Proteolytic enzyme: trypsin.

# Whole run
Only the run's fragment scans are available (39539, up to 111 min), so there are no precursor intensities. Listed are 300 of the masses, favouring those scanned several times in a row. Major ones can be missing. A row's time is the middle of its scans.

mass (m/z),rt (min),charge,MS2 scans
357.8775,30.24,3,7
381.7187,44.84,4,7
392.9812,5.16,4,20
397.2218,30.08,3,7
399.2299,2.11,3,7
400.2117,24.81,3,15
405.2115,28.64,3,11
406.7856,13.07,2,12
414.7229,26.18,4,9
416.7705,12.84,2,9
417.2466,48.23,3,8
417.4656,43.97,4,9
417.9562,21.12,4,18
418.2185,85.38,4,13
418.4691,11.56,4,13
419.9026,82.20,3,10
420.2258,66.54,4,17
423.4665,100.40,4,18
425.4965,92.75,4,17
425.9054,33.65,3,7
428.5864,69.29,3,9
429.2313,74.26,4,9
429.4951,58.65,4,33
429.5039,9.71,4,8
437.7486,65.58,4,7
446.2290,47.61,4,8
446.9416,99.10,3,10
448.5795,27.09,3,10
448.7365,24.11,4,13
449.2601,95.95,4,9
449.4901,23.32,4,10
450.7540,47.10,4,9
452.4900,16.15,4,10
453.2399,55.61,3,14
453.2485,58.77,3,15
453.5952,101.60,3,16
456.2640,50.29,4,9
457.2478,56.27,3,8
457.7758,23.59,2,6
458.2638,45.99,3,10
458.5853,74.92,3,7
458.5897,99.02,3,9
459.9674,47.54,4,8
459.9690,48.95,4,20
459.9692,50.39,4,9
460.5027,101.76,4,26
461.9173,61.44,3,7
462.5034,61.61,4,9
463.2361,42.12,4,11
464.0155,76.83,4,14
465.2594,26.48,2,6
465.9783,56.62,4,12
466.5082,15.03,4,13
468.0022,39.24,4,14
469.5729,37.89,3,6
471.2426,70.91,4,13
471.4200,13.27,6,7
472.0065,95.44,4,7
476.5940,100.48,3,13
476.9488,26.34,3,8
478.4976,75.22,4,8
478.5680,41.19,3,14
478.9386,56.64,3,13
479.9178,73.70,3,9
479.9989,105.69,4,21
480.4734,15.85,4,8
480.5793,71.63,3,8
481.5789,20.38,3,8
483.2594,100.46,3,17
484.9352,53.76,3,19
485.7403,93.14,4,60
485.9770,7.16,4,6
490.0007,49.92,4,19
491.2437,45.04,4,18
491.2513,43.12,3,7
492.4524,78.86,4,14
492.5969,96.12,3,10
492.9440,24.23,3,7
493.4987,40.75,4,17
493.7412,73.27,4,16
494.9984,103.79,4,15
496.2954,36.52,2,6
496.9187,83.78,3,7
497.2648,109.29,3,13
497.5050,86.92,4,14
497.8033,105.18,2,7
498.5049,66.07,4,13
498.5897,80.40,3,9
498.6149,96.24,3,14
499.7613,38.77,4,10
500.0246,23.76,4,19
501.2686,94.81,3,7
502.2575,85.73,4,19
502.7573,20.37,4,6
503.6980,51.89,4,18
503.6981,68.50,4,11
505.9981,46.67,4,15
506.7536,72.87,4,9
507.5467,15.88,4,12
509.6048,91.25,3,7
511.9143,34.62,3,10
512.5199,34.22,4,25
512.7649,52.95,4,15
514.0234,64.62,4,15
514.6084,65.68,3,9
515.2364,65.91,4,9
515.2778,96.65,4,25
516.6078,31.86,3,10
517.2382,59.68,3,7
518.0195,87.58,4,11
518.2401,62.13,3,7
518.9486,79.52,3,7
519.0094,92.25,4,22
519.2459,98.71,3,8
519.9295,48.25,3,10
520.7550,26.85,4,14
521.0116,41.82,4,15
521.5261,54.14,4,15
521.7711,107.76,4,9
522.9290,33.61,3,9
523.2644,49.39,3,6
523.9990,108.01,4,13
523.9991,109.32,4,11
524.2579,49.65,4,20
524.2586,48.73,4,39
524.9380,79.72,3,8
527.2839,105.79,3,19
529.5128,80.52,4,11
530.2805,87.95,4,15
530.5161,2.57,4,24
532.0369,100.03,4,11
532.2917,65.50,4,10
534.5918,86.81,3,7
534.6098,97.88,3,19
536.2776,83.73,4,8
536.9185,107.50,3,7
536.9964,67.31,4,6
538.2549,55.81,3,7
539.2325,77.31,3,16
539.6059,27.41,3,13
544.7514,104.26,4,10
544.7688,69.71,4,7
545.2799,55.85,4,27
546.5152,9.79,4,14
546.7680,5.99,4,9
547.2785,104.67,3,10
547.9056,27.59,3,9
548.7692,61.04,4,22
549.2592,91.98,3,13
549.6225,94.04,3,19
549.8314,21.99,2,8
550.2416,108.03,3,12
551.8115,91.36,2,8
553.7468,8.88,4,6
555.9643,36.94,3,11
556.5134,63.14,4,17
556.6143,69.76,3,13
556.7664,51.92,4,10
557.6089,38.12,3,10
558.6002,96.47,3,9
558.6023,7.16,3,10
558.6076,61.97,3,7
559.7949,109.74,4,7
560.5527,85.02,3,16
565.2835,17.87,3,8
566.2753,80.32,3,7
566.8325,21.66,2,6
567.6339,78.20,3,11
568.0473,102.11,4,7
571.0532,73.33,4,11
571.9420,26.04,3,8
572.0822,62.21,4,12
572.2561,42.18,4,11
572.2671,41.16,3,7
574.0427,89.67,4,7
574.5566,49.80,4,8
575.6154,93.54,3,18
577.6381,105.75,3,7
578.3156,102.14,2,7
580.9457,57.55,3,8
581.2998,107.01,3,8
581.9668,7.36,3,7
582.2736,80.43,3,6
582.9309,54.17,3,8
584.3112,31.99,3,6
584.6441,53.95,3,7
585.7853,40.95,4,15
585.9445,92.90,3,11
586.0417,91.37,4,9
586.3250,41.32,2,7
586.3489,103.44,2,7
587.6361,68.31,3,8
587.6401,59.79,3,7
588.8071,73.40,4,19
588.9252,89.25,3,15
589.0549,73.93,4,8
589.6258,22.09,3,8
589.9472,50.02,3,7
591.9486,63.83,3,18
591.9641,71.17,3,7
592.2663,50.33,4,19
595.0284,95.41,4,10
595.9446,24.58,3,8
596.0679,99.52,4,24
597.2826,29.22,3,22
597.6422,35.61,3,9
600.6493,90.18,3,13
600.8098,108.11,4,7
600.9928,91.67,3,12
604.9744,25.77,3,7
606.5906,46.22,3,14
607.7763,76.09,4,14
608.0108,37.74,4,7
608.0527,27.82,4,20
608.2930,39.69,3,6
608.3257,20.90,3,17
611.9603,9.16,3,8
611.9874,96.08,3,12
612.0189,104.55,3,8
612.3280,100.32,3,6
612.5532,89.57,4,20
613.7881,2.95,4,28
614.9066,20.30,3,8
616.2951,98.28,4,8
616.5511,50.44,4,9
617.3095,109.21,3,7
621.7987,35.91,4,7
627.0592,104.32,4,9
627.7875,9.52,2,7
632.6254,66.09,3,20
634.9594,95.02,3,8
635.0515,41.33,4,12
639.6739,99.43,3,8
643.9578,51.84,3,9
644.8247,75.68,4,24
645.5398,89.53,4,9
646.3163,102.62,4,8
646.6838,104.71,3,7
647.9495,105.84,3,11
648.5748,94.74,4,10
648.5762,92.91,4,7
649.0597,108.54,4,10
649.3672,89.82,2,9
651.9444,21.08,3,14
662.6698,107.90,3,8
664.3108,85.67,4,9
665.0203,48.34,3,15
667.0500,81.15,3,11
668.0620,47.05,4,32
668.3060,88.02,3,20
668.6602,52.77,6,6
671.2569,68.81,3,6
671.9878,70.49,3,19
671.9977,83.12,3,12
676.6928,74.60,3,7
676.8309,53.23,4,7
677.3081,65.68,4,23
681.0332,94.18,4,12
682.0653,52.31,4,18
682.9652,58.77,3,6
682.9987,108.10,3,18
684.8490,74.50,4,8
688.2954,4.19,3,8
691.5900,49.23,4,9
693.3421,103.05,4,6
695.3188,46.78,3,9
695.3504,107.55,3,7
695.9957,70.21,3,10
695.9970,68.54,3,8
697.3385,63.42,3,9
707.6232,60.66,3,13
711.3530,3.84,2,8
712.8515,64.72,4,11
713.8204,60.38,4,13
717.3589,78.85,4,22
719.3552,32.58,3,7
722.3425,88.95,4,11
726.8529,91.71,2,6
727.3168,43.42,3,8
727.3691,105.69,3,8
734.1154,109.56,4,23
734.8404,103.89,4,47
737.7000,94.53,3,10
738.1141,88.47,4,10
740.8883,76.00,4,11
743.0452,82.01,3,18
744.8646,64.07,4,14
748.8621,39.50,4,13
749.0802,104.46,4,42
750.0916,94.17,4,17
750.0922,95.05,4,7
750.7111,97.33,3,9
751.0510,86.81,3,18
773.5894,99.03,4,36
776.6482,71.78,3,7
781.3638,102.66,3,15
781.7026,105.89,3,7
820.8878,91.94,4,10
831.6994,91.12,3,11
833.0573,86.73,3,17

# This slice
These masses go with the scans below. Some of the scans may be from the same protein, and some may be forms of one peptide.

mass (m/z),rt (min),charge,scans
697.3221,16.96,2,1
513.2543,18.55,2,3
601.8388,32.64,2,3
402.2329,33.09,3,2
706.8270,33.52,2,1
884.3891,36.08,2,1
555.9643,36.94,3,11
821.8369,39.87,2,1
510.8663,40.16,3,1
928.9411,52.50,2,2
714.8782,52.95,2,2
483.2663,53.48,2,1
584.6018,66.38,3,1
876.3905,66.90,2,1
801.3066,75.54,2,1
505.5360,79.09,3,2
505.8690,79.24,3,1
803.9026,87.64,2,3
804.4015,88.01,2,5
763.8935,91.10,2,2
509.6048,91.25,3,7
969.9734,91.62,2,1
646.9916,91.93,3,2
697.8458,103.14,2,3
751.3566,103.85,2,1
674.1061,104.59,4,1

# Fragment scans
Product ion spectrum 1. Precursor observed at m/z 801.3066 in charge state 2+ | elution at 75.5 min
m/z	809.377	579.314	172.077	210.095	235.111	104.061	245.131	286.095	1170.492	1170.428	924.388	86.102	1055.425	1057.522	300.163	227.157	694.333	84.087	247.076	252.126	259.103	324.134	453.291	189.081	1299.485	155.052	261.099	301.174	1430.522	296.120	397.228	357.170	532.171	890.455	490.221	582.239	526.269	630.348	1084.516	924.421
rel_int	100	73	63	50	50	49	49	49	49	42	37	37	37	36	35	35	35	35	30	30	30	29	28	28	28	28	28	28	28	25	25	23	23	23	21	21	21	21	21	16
Match: GNMEDMDDDFGLRS
How sure: near certain, 99%
Ion assignments: b2 = 172.077, y2-NH3 = 245.131, b3-NH3 = 286.095, y5 = 579.314, y6 = 694.333, y7 = 809.377, y8 = 924.421, y9 = 1055.425, y10 = 1170.492, y11 = 1299.485, y12 = 1430.522

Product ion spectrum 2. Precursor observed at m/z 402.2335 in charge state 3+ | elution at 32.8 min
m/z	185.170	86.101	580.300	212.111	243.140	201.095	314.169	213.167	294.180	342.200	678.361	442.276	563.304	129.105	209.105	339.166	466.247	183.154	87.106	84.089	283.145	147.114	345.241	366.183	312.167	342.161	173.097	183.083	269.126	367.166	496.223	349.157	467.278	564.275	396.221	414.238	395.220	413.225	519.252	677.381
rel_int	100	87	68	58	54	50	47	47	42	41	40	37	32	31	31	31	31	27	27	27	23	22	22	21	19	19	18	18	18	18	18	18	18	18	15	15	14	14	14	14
Match: VIEALPNATFK via the M+2 peak
How sure: very likely, 95%
Ion assignments: y1 = 147.114, a2 = 185.170, b2 = 213.167, y2 = 294.180, int. IEA = 314.169, b3 = 342.200, y3 = 395.220, int. ALPN = 396.221, b4 = 413.225, y4 = 466.247, y5-NH3 = 563.304, y5 = 580.300, y6 = 677.381

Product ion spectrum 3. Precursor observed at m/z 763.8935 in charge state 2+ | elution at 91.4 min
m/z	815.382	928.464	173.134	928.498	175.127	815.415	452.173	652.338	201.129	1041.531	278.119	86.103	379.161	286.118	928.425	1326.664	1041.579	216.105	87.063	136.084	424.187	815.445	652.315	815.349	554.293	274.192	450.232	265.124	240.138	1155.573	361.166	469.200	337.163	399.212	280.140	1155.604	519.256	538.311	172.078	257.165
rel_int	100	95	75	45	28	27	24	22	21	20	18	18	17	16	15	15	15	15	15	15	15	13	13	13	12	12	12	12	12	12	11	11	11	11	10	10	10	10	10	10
Match: SLGNNLLYNTYVR
How sure: near certain, 99%
Ion assignments: a2 = 173.134, y1 = 175.127, b2 = 201.129, b3-H2O = 240.138, y2-NH3 = 257.165, y2 = 274.192, int. GNN = 286.118, int. YNT = 379.161, y6-H2O++ = 399.212, b5-NH3 = 469.200, y4 = 538.311, y5 = 652.338, y6 = 815.415, y7 = 928.498, y8 = 1041.579, y9 = 1155.604, y11 = 1326.664

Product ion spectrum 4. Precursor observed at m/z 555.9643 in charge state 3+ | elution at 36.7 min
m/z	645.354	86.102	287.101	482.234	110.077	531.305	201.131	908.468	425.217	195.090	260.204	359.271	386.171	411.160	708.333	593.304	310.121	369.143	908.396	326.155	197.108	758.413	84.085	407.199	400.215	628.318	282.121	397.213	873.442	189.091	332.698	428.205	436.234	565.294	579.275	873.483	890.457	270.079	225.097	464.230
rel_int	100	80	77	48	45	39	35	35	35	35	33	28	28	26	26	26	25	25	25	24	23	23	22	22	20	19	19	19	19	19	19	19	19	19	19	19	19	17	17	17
Match: VTSHGPLTDLNGDVLK
How sure: near certain, 99%
Ion assignments: int. TS = 189.091, int. HG = 195.090, int. SH-CO = 197.108, b2 = 201.131, int. SH = 225.097, y2 = 260.204, int. SHG = 282.121, int. NGD = 287.101, y3 = 359.271, int. NGDV = 386.171, b8++ = 397.213, b4-H2O = 407.199, b4 = 425.217, b5-H2O = 464.230, b5 = 482.234, y5 = 531.305, b6 = 579.275, y6-NH3 = 628.318, y6 = 645.354, y7 = 758.413, y8 = 873.483, b9-H2O = 890.457, b9 = 908.468

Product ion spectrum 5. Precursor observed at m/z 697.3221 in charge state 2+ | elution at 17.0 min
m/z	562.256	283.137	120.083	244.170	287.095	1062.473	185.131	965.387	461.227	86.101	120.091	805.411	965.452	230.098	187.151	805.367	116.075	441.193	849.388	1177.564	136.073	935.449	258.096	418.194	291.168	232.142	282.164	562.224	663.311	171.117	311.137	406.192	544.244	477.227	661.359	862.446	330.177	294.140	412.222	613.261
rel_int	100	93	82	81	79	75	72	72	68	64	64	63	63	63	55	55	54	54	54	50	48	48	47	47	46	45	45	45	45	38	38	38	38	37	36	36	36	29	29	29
Match: ALFPC(cam)GSVTGC(cam)PK
How sure: near certain, 99%
Ion assignments: imm F = 120.083, b2 = 185.131, y2 = 244.170, y4 = 461.227, y5-H2O = 544.244, y5 = 562.256, y6 = 661.359, y8 = 805.367, y9 = 965.387, y10 = 1062.473

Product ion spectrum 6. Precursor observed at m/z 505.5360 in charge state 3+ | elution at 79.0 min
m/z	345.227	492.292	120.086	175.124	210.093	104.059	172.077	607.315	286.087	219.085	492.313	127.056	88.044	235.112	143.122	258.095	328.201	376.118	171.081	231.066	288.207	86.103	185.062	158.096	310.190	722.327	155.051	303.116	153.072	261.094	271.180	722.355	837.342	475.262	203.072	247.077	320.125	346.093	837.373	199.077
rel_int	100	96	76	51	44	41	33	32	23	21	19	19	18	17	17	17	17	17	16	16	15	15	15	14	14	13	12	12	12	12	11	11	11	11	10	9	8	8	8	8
Against scan 1, the neutral mass is about 87.01 Da lighter. The peaks in common include scan 1's b2. Moved by the same mass: scan 1's y5 to 492.292 (y4 here), y6 to 607.315 (y5 here), y7 to 722.355 (y6 here).
Match: GNMEDMDDDFGLR
How sure: near certain, 99%
Ion assignments: b2-NH3 = 155.051, y1-NH3 = 158.096, b2 = 172.077, y1 = 175.124, int. DD-CO = 203.072, int. DM-CO = 219.085, int. DD = 231.066, int. DM = 247.077, int. ME = 261.094, y2-NH3 = 271.180, b3-NH3 = 286.087, y2 = 288.207, b3 = 303.116, int. DFG = 320.125, y3-NH3 = 328.201, y3 = 345.227, int. DDD = 346.093, int. MED = 376.118, y4-NH3 = 475.262, y4 = 492.292, y5 = 607.315, y6 = 722.355, y7 = 837.373

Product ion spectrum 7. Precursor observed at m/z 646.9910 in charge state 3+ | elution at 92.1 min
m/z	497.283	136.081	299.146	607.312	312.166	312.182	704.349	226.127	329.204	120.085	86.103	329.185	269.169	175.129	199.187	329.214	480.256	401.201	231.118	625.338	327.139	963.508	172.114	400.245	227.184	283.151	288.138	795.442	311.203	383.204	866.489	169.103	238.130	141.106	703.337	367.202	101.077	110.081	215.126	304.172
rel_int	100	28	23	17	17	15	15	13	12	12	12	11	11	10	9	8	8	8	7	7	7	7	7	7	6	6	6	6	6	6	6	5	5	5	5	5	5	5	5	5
Match: YYFTGIGSSPAGLQPAPGR
How sure: very likely, 90%
Ion assignments: a1 = 136.081, a2 = 299.146, y3-NH3 = 312.166, b2 = 327.139, y3 = 329.185, y4-NH3 = 383.204, y4 = 400.245, y5-NH3 = 480.256, y5 = 497.283, y6 = 625.338, y8 = 795.442, y9 = 866.489, y10 = 963.508

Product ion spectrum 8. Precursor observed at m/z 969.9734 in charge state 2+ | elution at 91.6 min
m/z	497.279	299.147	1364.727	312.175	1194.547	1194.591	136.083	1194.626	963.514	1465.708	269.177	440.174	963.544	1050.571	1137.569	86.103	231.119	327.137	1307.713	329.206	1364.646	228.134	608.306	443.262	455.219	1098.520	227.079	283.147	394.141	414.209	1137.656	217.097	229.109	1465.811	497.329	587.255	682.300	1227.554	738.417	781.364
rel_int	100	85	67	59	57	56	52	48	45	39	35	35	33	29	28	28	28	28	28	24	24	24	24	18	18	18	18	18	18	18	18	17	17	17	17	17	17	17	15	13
Match: YYFTGIGSSPAGLQPAPGR
How sure: near certain, 99%
Ion assignments: int. GIG = 228.134, a2 = 299.147, y3-NH3 = 312.175, b2 = 327.137, y3 = 329.206, y5 = 497.279, y6-NH3 = 608.306, y7 = 738.417, y10 = 963.544, y11 = 1050.571, y12 = 1137.569, y13 = 1194.626, y14 = 1307.713, y15 = 1364.727, y16 = 1465.811

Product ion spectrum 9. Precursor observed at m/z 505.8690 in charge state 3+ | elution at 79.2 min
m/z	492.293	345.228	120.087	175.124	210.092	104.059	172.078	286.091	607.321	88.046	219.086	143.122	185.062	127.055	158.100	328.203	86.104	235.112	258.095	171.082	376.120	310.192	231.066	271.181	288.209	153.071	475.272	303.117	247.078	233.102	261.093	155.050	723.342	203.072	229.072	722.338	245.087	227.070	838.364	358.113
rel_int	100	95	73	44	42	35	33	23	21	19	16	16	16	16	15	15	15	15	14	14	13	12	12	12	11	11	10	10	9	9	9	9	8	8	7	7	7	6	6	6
Match: GNMEDMDDDFGLR via the M+1 peak
How sure: very likely, 90%
Ion assignments: b2-NH3 = 155.050, y1-NH3 = 158.100, b2 = 172.078, y1 = 175.124, int. DD-CO = 203.072, int. DM-CO = 219.086, int. DD = 231.066, int. ME-CO = 233.102, int. DM = 247.078, int. ME = 261.093, y2-NH3 = 271.181, b3-NH3 = 286.091, y2 = 288.209, b3 = 303.117, y3-NH3 = 328.203, y3 = 345.228, int. MED-H2O = 358.113, int. MED = 376.120, y4-NH3 = 475.272, y4 = 492.293, y5 = 607.321, y6 = 722.338, y6 isotope = 723.342

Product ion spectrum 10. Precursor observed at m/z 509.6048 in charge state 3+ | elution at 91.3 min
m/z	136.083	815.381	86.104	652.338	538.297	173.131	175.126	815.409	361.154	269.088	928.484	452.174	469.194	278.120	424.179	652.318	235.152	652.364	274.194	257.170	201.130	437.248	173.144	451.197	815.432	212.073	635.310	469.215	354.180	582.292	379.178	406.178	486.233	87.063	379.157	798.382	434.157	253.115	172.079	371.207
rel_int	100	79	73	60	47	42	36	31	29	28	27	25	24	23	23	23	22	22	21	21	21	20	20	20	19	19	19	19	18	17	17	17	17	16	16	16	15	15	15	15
The same neutral mass as scan 3, at another charge and at about the same time. The peaks in common include scan 3's b2, y1, y2, y4, y5, y6 and y7.
Match: SLGNNLLYNTYVR
How sure: near certain, 99%
Ion assignments: a2 = 173.131, y1 = 175.126, b2 = 201.130, y2-NH3 = 257.170, y2 = 274.194, b4-H2O = 354.180, int. YNT-H2O = 361.154, int. YNT = 379.157, y3 = 437.248, b5-NH3 = 469.194, b5 = 486.233, y4 = 538.297, b6-NH3 = 582.292, y10++ = 635.310, y5 = 652.338, y6-NH3 = 798.382, y6 = 815.409, y7 = 928.484

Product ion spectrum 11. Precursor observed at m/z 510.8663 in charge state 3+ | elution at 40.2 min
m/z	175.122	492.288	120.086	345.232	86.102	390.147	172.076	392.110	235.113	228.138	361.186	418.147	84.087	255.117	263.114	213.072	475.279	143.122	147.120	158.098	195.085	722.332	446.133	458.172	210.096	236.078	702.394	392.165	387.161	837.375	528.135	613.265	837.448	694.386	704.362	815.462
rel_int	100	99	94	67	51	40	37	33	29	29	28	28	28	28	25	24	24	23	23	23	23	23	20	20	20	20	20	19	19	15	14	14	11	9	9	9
Compared with scan 6, the neutral mass is about 15.99 Da heavier. The peaks in common include scan 6's b2, y1, y3, y4 and y7.
Match: GNMEDM(ox)DDDFGLR
How sure: toss-up, 55%
Not ruled out: GNM(ox)EDMDDDFGLR [toss-up, 45%]
The doubt is over which residue is modified.
Ion assignments (best match): y1-NH3 = 158.098, b2 = 172.076, y1 = 175.122, y3 = 345.232, int. EDM(ox) = 392.110, y4-NH3 = 475.279, y4 = 492.288, y6-H2O = 704.362, y6 = 722.332, y7 = 837.375

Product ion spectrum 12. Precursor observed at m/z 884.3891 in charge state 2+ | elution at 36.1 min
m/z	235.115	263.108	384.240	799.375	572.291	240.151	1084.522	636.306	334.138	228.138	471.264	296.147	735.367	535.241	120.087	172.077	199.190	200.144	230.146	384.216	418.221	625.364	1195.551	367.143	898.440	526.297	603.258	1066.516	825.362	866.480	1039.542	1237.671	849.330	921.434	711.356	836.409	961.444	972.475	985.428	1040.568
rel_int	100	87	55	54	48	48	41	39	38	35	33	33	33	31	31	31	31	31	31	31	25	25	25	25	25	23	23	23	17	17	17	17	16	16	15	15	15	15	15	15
Match: DFATGQYSVYTSGPM(ox)K
How sure: very likely, 90%
Ion assignments: a2 = 235.115, b2 = 263.108, b3 = 334.138, y5-CH4SO = 471.264, y5 = 535.241, b6-NH3 = 603.258, y6 = 636.306, y7-CH4SO = 735.367, y7 = 799.375, y8 = 898.440, y9 = 985.428

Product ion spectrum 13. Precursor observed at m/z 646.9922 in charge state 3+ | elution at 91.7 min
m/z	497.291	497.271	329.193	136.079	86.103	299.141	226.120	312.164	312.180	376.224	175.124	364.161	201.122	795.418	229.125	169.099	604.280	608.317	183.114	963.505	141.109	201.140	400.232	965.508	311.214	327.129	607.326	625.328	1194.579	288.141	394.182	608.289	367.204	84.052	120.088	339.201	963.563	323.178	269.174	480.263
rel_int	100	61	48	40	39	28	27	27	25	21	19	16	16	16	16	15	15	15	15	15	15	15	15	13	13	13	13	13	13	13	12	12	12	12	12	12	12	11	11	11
The same precursor as scan 7 and at about the same time. The peaks in common include that scan's b2, y3, y5 and y6.
Match: YYFTGIGSSPAGLQPAPGR
How sure: near certain, 99%
Ion assignments: a1 = 136.079, int. PA = 169.099, y1 = 175.124, int. QP = 226.120, a2 = 299.141, y3-NH3 = 312.164, b2 = 327.129, y3 = 329.193, int. LQP = 339.201, y4 = 400.232, y5-NH3 = 480.263, y5 = 497.291, y6-NH3 = 608.317, y6 = 625.328, y8 = 795.418, y10 = 963.563, y13 = 1194.579

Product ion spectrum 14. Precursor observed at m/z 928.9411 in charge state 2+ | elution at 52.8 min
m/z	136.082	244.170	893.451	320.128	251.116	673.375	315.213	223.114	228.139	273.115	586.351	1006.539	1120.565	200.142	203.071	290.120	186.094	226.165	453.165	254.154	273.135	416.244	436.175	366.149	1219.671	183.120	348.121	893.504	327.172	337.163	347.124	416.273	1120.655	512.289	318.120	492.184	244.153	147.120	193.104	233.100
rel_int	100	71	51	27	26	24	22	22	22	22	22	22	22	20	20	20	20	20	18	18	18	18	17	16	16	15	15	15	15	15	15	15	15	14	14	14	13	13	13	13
Match: SDYSGQVNLGYSGITAPK
How sure: near certain, 99%
Ion assignments: b2 = 203.071, y2 = 244.170, int. SGQ = 273.115, y3 = 315.213, b3-H2O = 348.121, y4 = 416.244, int. YSGQ = 436.175, b4 = 453.165, b5-H2O = 492.184, y5-NH3 = 512.289, y6 = 586.351, y7 = 673.375, y9 = 893.451, y10 = 1006.539, y11 = 1120.565, y12 = 1219.671

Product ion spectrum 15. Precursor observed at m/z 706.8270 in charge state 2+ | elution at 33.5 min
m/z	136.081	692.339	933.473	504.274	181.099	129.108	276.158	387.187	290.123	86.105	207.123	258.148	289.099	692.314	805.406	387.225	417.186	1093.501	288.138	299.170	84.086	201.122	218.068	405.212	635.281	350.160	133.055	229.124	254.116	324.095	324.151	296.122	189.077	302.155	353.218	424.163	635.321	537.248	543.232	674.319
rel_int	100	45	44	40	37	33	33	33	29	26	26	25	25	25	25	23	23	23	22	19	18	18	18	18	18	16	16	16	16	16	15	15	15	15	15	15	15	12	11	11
Match: GVYC(cam)GAIGMVEEK
How sure: near certain, 99%
Ion assignments: a2 = 129.108, y2-H2O = 258.148, y2 = 276.158, int. GMV = 288.138, int. C(cam)GA = 289.099, int. GAIG = 299.170, b3-H2O = 302.155, y3-H2O = 387.187, y3 = 405.212, int. GMVE = 417.186, y4 = 504.274, y5 = 635.321, y6-H2O = 674.319, y6 = 692.339, y7 = 805.406, y9 = 933.473, y10 = 1093.501

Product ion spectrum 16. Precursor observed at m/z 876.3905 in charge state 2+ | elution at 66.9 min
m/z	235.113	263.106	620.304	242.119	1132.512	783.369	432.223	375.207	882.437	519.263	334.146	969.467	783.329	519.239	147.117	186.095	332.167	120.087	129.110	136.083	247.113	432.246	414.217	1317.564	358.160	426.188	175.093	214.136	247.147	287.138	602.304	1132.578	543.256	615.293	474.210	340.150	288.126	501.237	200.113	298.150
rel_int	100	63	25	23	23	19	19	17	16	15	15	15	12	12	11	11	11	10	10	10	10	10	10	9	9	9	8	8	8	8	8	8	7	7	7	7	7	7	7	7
Against scan 12, the neutral mass is about 16.00 Da lighter. Recurring here: that scan's b2 and b3. Shifted by that mass: scan 12's y6 to 620.304, y7 to 783.369, y8 to 882.437.
Match: DFATGQYSVYTSGPMK
How sure: near certain, 99%
Ion assignments: y1 = 147.117, a2 = 235.113, int. SGP = 242.119, b2 = 263.106, int. TGQ = 287.138, b3 = 334.146, y3 = 375.207, y4-H2O = 414.217, y4 = 432.223, b5-H2O = 474.210, y5-H2O = 501.237, y5 = 519.263, y6-H2O = 602.304, y6 = 620.304, b7 = 783.329, y7 = 783.369, y8 = 882.437, b9 = 969.467, b10 = 1132.512, y12 = 1317.564

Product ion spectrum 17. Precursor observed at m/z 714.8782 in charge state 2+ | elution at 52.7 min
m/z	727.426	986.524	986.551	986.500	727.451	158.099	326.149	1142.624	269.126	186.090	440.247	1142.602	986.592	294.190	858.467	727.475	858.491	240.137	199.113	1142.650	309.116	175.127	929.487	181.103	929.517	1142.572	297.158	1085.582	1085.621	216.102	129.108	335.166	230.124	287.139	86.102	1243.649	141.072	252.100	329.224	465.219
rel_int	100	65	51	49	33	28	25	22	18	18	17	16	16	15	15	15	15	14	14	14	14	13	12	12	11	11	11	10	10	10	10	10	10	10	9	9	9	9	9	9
Match: NATGVGAMPTIQIR
How sure: near certain, 99%
Ion assignments: a2 = 158.099, b2 = 186.090, b3-H2O = 269.126, b3 = 287.139, b4-H2O = 326.149, int. PTIQ = 440.247, y6 = 727.451, y7 = 858.491, y8 = 929.517, y9 = 986.551, y10 = 1085.621, y11 = 1142.624, y12 = 1243.649

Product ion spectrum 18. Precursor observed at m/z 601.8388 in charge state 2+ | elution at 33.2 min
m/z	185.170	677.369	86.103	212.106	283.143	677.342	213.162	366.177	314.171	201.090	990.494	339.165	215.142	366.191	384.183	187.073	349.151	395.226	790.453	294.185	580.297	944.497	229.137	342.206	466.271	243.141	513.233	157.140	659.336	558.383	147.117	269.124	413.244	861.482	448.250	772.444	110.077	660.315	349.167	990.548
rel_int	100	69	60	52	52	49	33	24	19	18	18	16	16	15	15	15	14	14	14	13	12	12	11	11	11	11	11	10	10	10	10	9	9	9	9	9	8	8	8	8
Match: VIEALPNATFK
How sure: near certain, 99%
Ion assignments: y1 = 147.117, a2 = 185.170, int. EA = 201.090, int. PN = 212.106, b2 = 213.162, int. IE-CO = 215.142, int. IE = 243.141, int. PNA = 283.143, y2 = 294.185, int. IEA = 314.171, b3 = 342.206, b4 = 413.244, y4 = 466.271, y6 = 677.369, y7-H2O = 772.444, y7 = 790.453, y8 = 861.482, y9 = 990.548

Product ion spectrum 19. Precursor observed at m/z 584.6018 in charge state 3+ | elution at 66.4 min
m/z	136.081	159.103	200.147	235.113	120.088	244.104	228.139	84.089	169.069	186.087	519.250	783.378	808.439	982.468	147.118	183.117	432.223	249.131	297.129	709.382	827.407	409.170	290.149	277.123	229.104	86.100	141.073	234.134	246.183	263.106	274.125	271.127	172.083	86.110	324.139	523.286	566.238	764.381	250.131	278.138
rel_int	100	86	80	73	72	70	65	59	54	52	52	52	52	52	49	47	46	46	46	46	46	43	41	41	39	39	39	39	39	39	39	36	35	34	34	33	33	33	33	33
The same neutral mass as scan 16, in a different charge state. Recurring here: scan 16's b2, y1, y4, y5 and y7.
Match: DFATGQYSVYTSGPMK
How sure: very likely, 90%
Ion assignments: y1 = 147.118, a2 = 235.113, b2 = 263.106, y4 = 432.223, y5 = 519.250, y7 = 783.378

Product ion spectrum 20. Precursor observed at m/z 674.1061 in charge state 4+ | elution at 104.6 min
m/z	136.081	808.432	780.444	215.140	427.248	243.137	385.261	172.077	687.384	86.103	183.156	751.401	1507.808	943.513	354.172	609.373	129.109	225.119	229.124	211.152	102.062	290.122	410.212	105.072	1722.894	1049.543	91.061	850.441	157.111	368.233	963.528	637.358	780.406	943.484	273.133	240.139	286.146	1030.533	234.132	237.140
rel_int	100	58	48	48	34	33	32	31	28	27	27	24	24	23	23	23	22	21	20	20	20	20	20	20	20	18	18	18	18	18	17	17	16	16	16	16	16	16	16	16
Match: GNVRPINGYSQGVELELYYRPIR
How sure: very likely, 90%
Ion assignments: imm R = 129.109, b2 = 172.077, a3 = 243.137, y3-NH3 = 368.233, y3 = 385.261, b4-NH3 = 410.212, b4 = 427.248, a6 = 609.373, b6 = 637.358, y5-NH3 = 687.384, b7 = 751.401, a8 = 780.444, b8 = 808.432, y6-NH3 = 850.441, y15++ = 943.484, y7-NH3 = 963.528, y12 = 1507.808, y14 = 1722.894

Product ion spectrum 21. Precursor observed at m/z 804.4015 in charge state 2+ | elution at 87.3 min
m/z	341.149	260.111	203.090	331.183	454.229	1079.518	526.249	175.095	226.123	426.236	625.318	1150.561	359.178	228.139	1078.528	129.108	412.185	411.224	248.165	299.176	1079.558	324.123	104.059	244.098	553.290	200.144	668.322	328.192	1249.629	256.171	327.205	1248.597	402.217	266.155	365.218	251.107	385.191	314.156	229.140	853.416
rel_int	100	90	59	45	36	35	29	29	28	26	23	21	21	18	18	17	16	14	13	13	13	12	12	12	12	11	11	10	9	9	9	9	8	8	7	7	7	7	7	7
Match: MAGVVAPQ(deam)DIVDYTK
How sure: very likely, 95%
Ion assignments: a2 = 175.095, b2 = 203.090, y2 = 248.165, b3 = 260.111, int. AGVV = 327.205, int. DIV = 328.192, a4 = 331.183, b4 = 359.178, y3 = 411.224, y4 = 526.249, y5 = 625.318, y7 = 853.416, y9 = 1079.518, y10 = 1150.561, y11 = 1249.629

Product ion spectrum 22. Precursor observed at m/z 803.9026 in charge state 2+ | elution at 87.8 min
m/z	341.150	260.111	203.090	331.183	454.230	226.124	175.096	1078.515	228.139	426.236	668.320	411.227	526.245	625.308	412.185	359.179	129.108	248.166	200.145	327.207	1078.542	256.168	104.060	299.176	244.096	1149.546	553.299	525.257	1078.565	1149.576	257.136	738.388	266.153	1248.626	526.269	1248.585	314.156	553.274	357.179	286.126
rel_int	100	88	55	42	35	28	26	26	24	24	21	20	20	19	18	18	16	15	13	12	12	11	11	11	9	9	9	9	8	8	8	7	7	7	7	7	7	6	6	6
Relative to scan 21, the neutral mass is about 1.00 Da lighter. The peaks in common include that scan's b2, b3, b4, y2, y3, y4 and y5. Moved by the same mass: scan 21's y9 to 1078.542, y10 to 1149.576, y11 to 1248.626.
Match: MAGVVAPQDIVDYTK
How sure: near certain, 99%
Ion assignments: a2 = 175.096, b2 = 203.090, y2 = 248.166, int. GVV = 256.168, b3 = 260.111, int. AGVV = 327.207, a4 = 331.183, int. PQD = 341.150, int. QDI = 357.179, b4 = 359.179, y3 = 411.227, int. APQD = 412.185, int. PQDI = 454.230, y4 = 526.245, int. PQDIV = 553.299, y5 = 625.308, int. PQDIVD = 668.320, y6 = 738.388, y9 = 1078.542, y10 = 1149.576, y11 = 1248.626

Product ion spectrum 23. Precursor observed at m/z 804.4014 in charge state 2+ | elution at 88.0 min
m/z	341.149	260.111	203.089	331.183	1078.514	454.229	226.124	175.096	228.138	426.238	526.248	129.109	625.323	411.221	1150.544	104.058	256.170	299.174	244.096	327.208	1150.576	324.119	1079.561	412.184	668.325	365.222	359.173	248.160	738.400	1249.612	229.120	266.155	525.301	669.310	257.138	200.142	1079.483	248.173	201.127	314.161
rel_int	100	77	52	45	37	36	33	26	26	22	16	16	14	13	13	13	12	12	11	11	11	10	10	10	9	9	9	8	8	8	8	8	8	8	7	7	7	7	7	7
Same precursor as scan 21. The peaks in common include that scan's b3, b4, y2, y3, y4, y5, y10 and y11.
Match: MAGVVAPQ(deam)DIVDYTK
How sure: toss-up, 55%
Not ruled out: MAGVVAPQDIVDYTK via the M+1 peak [long shot, 15%]; something unlisted [long shot, 30%]
Either deamidation, or the instrument picked a heavier isotope.
Ion assignments (best match): a2 = 175.096, b2 = 203.089, y2 = 248.160, int. GVV = 256.170, b3 = 260.111, a4 = 331.183, b4 = 359.173, y3 = 411.221, y4 = 526.248, y5 = 625.323, int. PQ(deam)DIVD = 669.310, y6 = 738.400, y9 = 1079.561, y10 = 1150.576, y11 = 1249.612

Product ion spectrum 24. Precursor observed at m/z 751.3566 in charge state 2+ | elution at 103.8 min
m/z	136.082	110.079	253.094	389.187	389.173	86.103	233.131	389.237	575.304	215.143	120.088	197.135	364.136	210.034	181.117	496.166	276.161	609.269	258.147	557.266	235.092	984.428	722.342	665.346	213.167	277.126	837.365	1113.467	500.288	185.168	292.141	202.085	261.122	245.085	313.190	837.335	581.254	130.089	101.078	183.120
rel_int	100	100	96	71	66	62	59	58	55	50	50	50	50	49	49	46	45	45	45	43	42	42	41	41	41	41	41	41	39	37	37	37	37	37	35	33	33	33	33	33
Match: HDENLLDFELEK
How sure: near certain, 99%
Ion assignments: y1-NH3 = 130.089, b2-H2O = 235.092, b2 = 253.094, y2-H2O = 258.147, y2 = 276.161, b3-H2O = 364.136, y3 = 389.237, b4 = 496.166, y4-H2O = 500.288, b9++ = 557.266, b5 = 609.269, y5 = 665.346, b6 = 722.342, b7 = 837.365, b8 = 984.428, b9 = 1113.467

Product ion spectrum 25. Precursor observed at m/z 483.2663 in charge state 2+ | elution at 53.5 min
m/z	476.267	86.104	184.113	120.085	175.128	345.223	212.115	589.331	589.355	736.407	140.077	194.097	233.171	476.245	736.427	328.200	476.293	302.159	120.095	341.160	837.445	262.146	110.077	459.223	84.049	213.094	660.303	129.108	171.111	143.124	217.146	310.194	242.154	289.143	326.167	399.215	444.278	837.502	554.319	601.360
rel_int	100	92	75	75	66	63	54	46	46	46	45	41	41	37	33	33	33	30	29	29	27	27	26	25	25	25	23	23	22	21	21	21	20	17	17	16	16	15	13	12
Match: QTFIMGLR
How sure: near certain, 99%
Ion assignments: b2-NH3 = 213.094, int. IMG = 302.159, y3-NH3 = 328.200, y3 = 345.223, y4-NH3 = 459.223, y4 = 476.267, y5 = 589.355, b6-H2O = 660.303, y6 = 736.427, y7 = 837.445

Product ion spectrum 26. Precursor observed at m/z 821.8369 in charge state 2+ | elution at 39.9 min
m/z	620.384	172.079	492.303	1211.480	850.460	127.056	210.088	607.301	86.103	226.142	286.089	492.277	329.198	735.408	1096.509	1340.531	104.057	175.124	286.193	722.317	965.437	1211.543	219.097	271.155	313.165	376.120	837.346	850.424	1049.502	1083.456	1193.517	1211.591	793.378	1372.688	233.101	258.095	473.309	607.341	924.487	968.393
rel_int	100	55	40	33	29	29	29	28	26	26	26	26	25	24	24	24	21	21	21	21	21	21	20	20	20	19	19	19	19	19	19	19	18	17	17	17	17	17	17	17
Match: no reliable match

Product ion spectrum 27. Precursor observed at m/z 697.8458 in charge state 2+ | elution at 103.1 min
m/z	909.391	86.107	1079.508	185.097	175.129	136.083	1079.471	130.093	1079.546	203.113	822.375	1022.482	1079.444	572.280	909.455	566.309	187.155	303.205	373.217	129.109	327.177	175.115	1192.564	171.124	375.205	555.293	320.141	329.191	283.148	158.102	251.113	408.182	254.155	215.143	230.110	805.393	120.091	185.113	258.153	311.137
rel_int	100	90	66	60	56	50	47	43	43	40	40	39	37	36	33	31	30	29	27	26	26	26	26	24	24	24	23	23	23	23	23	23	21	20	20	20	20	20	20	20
Match: TTIGISSYFYSR
How sure: near certain, 99%
Ion assignments: y1 = 175.115, b2-H2O = 185.097, b4 = 373.217, y3-NH3 = 408.182, b6-H2O = 555.293, y4 = 572.280, b8-H2O = 805.393, y6 = 822.375, y7 = 909.391, y8 = 1022.482, y9 = 1079.508, y10 = 1192.564

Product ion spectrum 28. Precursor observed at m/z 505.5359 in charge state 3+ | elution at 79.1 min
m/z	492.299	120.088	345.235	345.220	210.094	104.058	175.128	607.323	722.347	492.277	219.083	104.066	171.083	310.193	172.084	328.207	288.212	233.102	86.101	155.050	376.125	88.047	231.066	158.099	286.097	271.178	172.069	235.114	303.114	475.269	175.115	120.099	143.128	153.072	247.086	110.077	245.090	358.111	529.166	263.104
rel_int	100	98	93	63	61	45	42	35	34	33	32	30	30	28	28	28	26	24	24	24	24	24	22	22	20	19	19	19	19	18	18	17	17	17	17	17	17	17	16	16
Same precursor as scan 6 and at about the same time. Shared peaks include that scan's b3, y2, y3, y4, y5 and y6.
Match: GNMEDMDDDFGLR
How sure: near certain, 99%
Ion assignments: b2-NH3 = 155.050, b2 = 172.069, y1 = 175.115, y2-NH3 = 271.178, y2 = 288.212, b3 = 303.114, y3-NH3 = 328.207, y3 = 345.220, y4-NH3 = 475.269, y4 = 492.299, b5-H2O = 529.166, y5 = 607.323, y6 = 722.347

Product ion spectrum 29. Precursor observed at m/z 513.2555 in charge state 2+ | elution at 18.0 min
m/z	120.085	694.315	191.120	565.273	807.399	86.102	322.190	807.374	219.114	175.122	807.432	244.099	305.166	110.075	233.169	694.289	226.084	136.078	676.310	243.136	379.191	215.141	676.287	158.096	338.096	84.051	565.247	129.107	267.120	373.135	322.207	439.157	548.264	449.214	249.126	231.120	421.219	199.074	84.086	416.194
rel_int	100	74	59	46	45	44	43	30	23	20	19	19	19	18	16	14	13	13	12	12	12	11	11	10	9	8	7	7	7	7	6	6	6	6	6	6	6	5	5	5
Match: AFIENEFR
How sure: near certain, 99%
Ion assignments: y1-NH3 = 158.096, y1 = 175.122, a2 = 191.120, int. IE-CO = 215.141, b2 = 219.114, int. IE = 243.136, y2-NH3 = 305.166, y2 = 322.190, int. ENE = 373.135, y4 = 565.273, y5-H2O = 676.310, y5 = 694.315, y6 = 807.399

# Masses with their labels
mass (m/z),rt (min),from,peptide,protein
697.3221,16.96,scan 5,ALFPC(cam)GSVTGC(cam)PK,Bifunctional anthranilate synthase component I family protein/class IV aminotransferase (A0ABD7CBW2)
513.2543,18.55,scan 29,AFIENEFR,a variant or close relative of Bifunctional anthranilate synthase component I family protein/class IV aminotransferase (A0ABD7CBW2)
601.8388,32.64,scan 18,VIEALPNATFK,infA
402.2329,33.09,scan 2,VIEALPNATFK via the M+2 peak,infA
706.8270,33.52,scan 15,GVYC(cam)GAIGMVEEK,Bifunctional anthranilate synthase component I family protein/class IV aminotransferase (A0ABD7CBW2)
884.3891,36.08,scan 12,DFATGQYSVYTSGPM(ox)K,TonB-dependent receptor family protein (A0A7K1NZE2)
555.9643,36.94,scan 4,VTSHGPLTDLNGDVLK,TonB-dependent receptor family protein (A0A7K1NZE2)
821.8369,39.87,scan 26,unknown,-
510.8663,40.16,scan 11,GNMEDM(ox)DDDFGLR (site uncertain),DUF1104 domain-containing protein (A0A7K1P0Q4)
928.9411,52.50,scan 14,SDYSGQVNLGYSGITAPK,TonB-dependent receptor family protein (A0A7K1NZE2)
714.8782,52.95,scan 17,NATGVGAMPTIQIR,TonB-dependent receptor family protein (A0A7K1NZE2)
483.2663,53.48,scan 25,QTFIMGLR,TonB-dependent receptor family protein (A0A7K1NZE2)
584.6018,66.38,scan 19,DFATGQYSVYTSGPMK,TonB-dependent receptor family protein (A0A7K1NZE2)
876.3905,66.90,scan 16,DFATGQYSVYTSGPMK,TonB-dependent receptor family protein (A0A7K1NZE2)
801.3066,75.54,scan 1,GNMEDMDDDFGLRS,DUF1104 domain-containing protein (A0A7K1P0Q4)
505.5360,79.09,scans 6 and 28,GNMEDMDDDFGLR,DUF1104 domain-containing protein (A0A7K1P0Q4)
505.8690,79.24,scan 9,GNMEDMDDDFGLR via the M+1 peak,DUF1104 domain-containing protein (A0A7K1P0Q4)
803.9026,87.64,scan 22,MAGVVAPQDIVDYTK,DUF1104 domain-containing protein (A0A7K1P0Q4)
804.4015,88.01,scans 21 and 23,MAGVVAPQ(deam)DIVDYTK,DUF1104 domain-containing protein (A0A7K1P0Q4)
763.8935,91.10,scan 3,SLGNNLLYNTYVR,TonB-dependent receptor family protein (A0A7K1NZE2)
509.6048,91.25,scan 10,SLGNNLLYNTYVR,TonB-dependent receptor family protein (A0A7K1NZE2)
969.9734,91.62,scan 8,YYFTGIGSSPAGLQPAPGR,TonB-dependent receptor family protein (A0A7K1NZE2)
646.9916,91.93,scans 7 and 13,YYFTGIGSSPAGLQPAPGR,TonB-dependent receptor family protein (A0A7K1NZE2)
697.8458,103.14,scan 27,TTIGISSYFYSR,TonB-dependent receptor family protein (A0A7K1NZE2)
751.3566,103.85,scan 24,HDENLLDFELEK,Bifunctional anthranilate synthase component I family protein/class IV aminotransferase (A0ABD7CBW2)
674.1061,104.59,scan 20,GNVRPINGYSQGVELELYYRPIR,TonB-dependent receptor family protein (A0A7K1NZE2)

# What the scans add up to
- Scans 1, 6, 9, 11, 21, 22 and 28: 3 peptides of DUF1104 domain-containing protein (F7218_05370, A0A7K1P0Q4). These scans cover residues 34-48 and 99-112 of its 156 residues. Scan 23 may belong here too.
- Scans 3, 4, 7, 8, 10, 12, 13, 14, 16, 17, 19, 20, 25 and 27: 9 peptides of TonB-dependent receptor family protein (F7218_02790, A0A7K1NZE2). These scans cover residues 40-57, 101-114, 224-236, 430-437, 624-662, 677-692, 719-730 and 813-831 of its 841 residues.
- Scans 5, 15, 24 and 29: 4 peptides of Bifunctional anthranilate synthase component I family protein/class IV aminotransferase (HGK51_01505, A0ABD7CBW2) or of its close relatives.